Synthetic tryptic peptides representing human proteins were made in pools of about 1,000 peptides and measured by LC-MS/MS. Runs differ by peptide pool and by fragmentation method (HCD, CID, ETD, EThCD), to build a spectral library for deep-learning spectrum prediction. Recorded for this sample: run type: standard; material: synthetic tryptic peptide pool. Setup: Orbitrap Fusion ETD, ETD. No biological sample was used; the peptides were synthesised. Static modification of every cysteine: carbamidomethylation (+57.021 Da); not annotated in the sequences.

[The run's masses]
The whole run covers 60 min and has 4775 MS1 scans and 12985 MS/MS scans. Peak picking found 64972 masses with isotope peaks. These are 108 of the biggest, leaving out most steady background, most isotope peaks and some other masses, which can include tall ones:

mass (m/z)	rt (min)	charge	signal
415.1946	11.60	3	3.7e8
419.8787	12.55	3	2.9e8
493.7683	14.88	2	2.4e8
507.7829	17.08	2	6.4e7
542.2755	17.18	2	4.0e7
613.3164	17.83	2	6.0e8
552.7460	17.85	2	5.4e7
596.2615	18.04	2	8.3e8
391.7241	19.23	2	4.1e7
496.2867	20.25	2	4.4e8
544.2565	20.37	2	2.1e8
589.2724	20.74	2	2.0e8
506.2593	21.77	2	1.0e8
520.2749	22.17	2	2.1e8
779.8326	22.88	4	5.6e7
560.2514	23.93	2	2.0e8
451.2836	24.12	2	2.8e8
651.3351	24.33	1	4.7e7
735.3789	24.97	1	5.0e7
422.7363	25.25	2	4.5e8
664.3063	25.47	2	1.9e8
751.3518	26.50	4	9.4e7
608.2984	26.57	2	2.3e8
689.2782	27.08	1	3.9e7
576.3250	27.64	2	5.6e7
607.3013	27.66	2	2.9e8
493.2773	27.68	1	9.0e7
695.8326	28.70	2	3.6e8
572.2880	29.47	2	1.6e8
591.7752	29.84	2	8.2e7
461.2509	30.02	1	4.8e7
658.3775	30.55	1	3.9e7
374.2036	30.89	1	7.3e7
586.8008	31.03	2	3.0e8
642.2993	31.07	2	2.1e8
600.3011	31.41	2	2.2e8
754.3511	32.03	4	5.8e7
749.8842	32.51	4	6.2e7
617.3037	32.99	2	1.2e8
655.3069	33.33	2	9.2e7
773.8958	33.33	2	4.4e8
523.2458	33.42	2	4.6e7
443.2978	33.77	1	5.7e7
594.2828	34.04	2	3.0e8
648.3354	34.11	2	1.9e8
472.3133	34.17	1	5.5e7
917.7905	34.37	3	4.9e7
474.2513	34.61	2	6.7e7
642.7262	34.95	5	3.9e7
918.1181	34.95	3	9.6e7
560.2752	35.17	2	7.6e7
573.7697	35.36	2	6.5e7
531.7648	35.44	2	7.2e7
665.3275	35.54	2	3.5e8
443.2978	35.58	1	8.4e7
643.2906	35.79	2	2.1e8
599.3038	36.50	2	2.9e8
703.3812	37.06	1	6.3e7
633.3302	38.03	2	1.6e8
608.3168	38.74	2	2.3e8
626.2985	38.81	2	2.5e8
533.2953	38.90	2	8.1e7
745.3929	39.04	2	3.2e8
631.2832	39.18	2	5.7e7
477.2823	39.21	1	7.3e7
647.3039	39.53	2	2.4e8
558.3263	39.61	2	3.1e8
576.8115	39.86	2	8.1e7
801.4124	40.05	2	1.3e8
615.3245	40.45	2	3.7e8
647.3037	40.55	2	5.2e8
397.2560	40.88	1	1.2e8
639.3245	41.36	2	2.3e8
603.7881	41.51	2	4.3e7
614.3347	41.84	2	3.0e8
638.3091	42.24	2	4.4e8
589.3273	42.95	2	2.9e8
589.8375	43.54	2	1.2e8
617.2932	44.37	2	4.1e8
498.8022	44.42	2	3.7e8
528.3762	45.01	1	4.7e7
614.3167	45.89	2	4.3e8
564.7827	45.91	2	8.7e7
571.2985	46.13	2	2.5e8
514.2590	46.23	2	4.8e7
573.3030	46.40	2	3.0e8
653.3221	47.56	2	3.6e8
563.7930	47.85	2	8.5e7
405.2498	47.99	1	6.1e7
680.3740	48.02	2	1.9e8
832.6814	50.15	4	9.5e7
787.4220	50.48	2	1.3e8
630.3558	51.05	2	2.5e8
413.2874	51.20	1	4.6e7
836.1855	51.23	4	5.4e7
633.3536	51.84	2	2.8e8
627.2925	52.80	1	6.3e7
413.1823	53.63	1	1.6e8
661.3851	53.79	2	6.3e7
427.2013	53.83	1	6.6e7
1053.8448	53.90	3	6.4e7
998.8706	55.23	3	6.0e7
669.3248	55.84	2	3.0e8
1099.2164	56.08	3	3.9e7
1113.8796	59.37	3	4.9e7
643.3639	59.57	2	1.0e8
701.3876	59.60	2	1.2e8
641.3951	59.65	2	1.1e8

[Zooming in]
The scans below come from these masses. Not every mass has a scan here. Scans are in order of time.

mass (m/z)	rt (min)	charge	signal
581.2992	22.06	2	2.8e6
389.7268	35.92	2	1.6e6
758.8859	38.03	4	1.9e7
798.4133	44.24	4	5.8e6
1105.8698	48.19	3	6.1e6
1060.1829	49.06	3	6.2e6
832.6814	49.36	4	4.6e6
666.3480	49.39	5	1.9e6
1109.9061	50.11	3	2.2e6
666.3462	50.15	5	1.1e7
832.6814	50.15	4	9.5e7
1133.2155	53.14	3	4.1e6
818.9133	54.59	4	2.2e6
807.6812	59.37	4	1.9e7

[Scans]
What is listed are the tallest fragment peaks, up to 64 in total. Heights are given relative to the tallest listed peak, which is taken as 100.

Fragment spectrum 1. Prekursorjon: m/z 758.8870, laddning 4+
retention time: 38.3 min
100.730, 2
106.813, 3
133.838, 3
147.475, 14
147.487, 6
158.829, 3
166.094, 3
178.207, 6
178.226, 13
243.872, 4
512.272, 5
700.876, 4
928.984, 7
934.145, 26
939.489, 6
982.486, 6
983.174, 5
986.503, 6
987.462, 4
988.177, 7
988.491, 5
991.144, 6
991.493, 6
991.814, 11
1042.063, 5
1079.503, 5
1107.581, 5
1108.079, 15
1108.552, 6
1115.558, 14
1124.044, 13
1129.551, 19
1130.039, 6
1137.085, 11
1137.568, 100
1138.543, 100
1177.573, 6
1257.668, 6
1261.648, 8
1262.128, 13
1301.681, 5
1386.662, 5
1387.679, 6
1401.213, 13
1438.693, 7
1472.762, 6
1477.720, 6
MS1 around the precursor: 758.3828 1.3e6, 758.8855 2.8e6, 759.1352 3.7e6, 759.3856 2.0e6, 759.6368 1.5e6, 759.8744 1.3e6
Candidate sequences:
1) TDEGTEVAFPLLVSHRSQPQQPSQPQR	60%
2) other	40%
Ion assignments:
512.272 → z_4
928.984 → c_17++
934.145 → z_25+++
1107.581 → z_19++
1177.573 → c_11
1261.648 → c_23++

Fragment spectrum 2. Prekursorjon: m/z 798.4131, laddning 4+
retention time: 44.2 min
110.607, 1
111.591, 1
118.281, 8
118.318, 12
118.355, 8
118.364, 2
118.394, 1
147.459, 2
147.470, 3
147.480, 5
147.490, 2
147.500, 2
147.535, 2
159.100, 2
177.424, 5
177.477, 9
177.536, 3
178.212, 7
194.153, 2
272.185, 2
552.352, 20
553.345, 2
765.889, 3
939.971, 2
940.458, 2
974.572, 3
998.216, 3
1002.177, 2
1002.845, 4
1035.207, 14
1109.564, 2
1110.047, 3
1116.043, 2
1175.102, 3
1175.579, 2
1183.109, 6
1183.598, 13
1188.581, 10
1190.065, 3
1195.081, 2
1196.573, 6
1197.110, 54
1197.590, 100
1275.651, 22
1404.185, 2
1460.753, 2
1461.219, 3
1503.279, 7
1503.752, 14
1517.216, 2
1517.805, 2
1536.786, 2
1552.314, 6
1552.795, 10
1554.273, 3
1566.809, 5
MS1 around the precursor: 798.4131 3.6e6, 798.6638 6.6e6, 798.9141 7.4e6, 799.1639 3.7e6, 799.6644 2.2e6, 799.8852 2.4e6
Candidate sequences:
1) AVASTFIPGLNPQNPHYIPGYTGHCPLLR	90%
Ion assignments:
159.100 → z_1
272.185 → z_2
765.889 → z_13++
939.971 → z_16++
974.572 → c_10
1002.177 → z_27+++
1035.207 → z_28+++
1275.651 → c_24++
1404.185 → c_26++
1460.753 → c_27++
1552.314 → z_28++

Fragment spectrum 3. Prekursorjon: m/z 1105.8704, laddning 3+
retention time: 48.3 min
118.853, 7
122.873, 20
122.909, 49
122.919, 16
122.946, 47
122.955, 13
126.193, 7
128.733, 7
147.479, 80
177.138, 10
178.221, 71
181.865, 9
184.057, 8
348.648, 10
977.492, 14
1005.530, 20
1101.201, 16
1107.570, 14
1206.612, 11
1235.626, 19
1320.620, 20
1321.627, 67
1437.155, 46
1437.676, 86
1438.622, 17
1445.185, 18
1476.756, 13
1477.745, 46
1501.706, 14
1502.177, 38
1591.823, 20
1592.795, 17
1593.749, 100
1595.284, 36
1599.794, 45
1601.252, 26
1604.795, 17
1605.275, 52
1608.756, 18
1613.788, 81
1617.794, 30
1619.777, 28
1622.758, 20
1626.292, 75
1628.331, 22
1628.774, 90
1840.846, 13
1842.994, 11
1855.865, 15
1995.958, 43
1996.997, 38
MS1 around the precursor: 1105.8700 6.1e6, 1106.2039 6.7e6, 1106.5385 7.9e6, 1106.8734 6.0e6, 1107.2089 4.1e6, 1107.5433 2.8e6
Candidate sequences:
1) LALENM[Oxidation]TKATELEDIYQDAASNM[Oxidation]LVAICR	90%
Ion assignments:
977.492 → z_8+H
1005.530 → c_9
1235.626 → c_11
1320.620 → z_12
1321.627 → z_12+H
1437.155 → z_25++
1476.756 → c_13-H
1477.745 → c_13
1501.706 → z_26++
1592.795 → c_14
1593.749 → z_28++
1855.865 → y_16
1996.997 → c_17

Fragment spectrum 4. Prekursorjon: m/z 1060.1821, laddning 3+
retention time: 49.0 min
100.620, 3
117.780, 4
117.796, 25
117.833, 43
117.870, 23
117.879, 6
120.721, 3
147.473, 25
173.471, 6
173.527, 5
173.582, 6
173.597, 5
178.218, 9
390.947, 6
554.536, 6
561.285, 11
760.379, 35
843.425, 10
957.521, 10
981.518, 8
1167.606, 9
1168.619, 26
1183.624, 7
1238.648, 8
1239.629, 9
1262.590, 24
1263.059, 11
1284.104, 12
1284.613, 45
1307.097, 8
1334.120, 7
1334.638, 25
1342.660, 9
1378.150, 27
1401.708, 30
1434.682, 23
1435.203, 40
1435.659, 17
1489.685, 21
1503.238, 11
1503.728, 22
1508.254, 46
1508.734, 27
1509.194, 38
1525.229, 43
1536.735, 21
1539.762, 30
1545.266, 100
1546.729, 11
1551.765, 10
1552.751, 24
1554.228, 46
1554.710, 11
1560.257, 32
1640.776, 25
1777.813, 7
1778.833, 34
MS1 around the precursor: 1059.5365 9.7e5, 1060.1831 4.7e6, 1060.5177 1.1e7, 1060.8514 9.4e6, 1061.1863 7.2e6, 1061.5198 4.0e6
Candidate sequences:
1) FFLSTLPASGECQWHYANPLVPSSSSPAK	90%
Ion assignments:
561.285 → z_6+H
760.379 → y_8
843.425 → z_9
957.521 → z_10+H
1167.606 → c_11
1168.619 → z_12+H
1183.624 → y_12
1238.648 → z_13
1284.104 → z_24++
1334.638 → z_25++
1378.150 → z_26++
1401.708 → z_14
1434.682 → z_27++
1489.685 → c_27++
1525.229 → c_28++
1777.813 → c_15-H
1778.833 → c_15

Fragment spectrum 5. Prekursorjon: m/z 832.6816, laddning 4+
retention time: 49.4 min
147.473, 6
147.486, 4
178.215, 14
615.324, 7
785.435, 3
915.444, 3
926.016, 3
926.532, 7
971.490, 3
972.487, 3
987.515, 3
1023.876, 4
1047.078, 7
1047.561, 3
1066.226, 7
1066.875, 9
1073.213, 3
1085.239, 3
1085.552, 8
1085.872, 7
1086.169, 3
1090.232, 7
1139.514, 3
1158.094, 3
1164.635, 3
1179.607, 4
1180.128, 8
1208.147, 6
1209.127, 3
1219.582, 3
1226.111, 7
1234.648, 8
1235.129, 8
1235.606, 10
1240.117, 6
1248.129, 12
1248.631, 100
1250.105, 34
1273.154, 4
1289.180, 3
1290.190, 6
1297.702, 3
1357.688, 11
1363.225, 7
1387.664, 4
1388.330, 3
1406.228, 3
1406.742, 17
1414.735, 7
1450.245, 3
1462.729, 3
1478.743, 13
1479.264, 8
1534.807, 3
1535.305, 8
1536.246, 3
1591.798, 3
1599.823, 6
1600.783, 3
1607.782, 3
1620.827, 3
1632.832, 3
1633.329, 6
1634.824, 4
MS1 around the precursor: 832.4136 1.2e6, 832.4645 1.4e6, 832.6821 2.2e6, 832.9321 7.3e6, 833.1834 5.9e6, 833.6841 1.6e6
Candidate sequences:
1) DQLGSSFYSHLPELHIFQIKGEIGNQLEK	99%
Ion assignments:
615.324 → z_5
785.435 → z_7
926.016 → z_16++
971.490 → z_9
972.487 → z_9 isotope
987.515 → y_9
1023.876 → c_27+++
1066.226 → z_28+++
1066.875 → c_28+++
1139.514 → c_10
1179.607 → c_20++
1208.147 → c_21++
1289.180 → z_22++
1357.688 → c_24++
1406.228 → z_24++
1414.735 → c_25++
1478.743 → c_26++
1534.807 → z_27++
1535.305 → c_27++
1591.798 → c_14
1599.823 → c_28++

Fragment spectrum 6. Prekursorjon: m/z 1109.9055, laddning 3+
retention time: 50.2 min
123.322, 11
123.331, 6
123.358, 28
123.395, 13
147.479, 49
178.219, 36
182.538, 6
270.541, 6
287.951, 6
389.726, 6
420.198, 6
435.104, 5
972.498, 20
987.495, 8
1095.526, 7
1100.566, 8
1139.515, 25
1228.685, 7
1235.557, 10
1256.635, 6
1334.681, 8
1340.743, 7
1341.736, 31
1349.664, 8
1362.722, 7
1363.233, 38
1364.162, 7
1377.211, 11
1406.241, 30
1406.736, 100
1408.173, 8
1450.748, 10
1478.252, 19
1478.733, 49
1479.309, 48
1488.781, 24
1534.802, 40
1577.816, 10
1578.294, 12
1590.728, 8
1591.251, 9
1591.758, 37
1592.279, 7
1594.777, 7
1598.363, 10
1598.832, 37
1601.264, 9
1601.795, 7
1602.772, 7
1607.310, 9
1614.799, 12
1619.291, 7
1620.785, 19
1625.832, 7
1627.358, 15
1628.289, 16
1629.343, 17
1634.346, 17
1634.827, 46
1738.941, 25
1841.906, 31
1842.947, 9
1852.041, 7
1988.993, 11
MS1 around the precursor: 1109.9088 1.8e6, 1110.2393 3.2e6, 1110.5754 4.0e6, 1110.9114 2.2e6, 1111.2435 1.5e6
Same neutral mass as scan 5, at another charge. Recurring here: scan 5's c_10, c_26++, z_24++ and z_27++.
Candidate sequences:
1) DQLGSSFYSHLPELHIFQIKGEIGNQLEK	90%
Ion assignments:
972.498 → z_9+H
1139.515 → c_10
1228.685 → y_11
1340.743 → z_12
1341.736 → z_12+H
1349.664 → c_12
1362.722 → z_23++
1406.241 → z_24++
1478.252 → z_26++
1478.733 → c_26++
1534.802 → z_27++
1591.758 → c_14
1598.832 → z_28++
1738.941 → z_15+H
1841.906 → c_16
1852.041 → z_16+H
1988.993 → c_17

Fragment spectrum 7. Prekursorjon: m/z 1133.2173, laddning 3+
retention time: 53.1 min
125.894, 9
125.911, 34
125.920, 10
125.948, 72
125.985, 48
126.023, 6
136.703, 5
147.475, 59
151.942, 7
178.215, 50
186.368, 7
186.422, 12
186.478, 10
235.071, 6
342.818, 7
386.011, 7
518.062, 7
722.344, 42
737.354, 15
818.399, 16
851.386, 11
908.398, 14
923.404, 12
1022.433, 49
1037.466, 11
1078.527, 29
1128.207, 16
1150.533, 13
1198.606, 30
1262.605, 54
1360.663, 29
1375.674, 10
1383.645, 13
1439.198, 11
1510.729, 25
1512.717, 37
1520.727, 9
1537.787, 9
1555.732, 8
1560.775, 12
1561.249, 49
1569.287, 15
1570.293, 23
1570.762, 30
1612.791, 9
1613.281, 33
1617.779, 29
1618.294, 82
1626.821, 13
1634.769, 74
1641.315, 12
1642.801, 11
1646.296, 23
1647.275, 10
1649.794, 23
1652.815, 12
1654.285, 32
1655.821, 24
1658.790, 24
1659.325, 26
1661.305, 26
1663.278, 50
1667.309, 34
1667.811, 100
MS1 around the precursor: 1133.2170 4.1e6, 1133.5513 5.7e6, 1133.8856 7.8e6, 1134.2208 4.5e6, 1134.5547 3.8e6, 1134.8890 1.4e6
Candidate sequences:
1) M[Oxidation]LPYPSALGDQYWEEILLPKNGENVETM[Oxidation]K	90%
Ion assignments:
722.344 → c_6
908.398 → z_8+H
923.404 → y_8
1022.433 → z_9+H
1078.527 → c_10
1150.533 → z_10+H
1360.663 → z_12+H
1375.674 → y_12
1510.729 → c_26++
1512.717 → z_26++
1555.732 → c_13
1561.249 → c_27++
1617.779 → z_28++
1618.294 → z_28++ isotope
1634.769 → c_28++

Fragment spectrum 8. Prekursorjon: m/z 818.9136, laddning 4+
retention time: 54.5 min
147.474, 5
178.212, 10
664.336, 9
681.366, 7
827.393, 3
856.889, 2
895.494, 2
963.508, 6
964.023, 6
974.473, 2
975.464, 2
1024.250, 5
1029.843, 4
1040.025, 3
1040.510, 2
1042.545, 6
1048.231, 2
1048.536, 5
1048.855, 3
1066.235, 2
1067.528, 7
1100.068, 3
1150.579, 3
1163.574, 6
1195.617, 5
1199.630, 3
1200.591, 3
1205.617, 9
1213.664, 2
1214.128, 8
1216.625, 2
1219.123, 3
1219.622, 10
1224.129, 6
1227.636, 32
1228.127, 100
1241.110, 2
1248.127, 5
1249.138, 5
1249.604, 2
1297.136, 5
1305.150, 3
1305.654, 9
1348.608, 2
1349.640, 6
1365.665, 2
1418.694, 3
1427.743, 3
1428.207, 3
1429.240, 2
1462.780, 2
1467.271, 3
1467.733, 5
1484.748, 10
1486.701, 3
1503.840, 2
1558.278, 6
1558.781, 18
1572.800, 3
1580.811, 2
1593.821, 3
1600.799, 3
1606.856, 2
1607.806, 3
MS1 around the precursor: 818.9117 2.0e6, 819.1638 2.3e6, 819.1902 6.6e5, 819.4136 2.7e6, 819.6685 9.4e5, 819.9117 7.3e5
Candidate sequences:
1) GEHNLLNPGFVGPLVNIHTGDTFYFPNFR	99%
Ion assignments:
664.336 → z_5
681.366 → c_6
827.393 → z_6
856.889 → z_14++
963.508 → c_18++
974.473 → z_7
1040.025 → z_18++
1042.545 → c_20++
1100.068 → c_21++
1150.579 → c_22++
1195.617 → c_11
1224.129 → c_23++
1297.136 → z_23++
1305.654 → c_24++
1348.608 → z_11
1427.743 → c_26++
1462.780 → c_14
1467.271 → z_26++
1484.748 → c_27++
1558.278 → c_28++
1558.781 → c_28++ isotope

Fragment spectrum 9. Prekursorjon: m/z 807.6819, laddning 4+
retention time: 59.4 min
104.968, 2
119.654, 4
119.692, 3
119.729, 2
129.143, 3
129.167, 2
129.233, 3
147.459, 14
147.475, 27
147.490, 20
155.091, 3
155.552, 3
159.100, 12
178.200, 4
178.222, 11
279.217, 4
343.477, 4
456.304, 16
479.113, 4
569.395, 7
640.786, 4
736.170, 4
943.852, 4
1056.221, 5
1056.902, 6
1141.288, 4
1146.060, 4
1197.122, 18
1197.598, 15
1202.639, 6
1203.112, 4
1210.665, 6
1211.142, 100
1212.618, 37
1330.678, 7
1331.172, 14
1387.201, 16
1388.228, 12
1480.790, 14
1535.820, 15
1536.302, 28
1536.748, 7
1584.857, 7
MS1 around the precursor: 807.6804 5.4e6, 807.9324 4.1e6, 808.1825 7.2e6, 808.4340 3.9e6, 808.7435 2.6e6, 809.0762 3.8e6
Candidate sequences:
1) HDAAQLQQLFLSLGLEENAHCAPVLLALR	60%
2) other	40%
Ion assignments:
155.091 → c_1
159.100 → z_1
456.304 → z_4
569.395 → z_5
1330.678 → c_24++
1331.172 → c_24++ isotope
1387.201 → c_25++
1535.820 → c_28++

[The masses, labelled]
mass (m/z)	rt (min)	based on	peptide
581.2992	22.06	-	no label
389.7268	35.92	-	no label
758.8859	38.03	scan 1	TDEGTEVAFPLLVSHRSQPQQPSQPQR (uncertain)
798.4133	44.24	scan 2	AVASTFIPGLNPQNPHYIPGYTGHCPLLR
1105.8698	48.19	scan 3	LALENM[Oxidation]TKATELEDIYQDAASNM[Oxidation]LVAICR
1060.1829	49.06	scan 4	FFLSTLPASGECQWHYANPLVPSSSSPAK
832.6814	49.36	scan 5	DQLGSSFYSHLPELHIFQIKGEIGNQLEK
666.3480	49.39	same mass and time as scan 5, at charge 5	DQLGSSFYSHLPELHIFQIKGEIGNQLEK
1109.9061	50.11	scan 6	DQLGSSFYSHLPELHIFQIKGEIGNQLEK
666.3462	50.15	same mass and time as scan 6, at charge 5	DQLGSSFYSHLPELHIFQIKGEIGNQLEK
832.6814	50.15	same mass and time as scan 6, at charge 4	DQLGSSFYSHLPELHIFQIKGEIGNQLEK
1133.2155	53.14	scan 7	M[Oxidation]LPYPSALGDQYWEEILLPKNGENVETM[Oxidation]K
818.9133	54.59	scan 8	GEHNLLNPGFVGPLVNIHTGDTFYFPNFR
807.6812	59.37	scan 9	HDAAQLQQLFLSLGLEENAHCAPVLLALR (uncertain)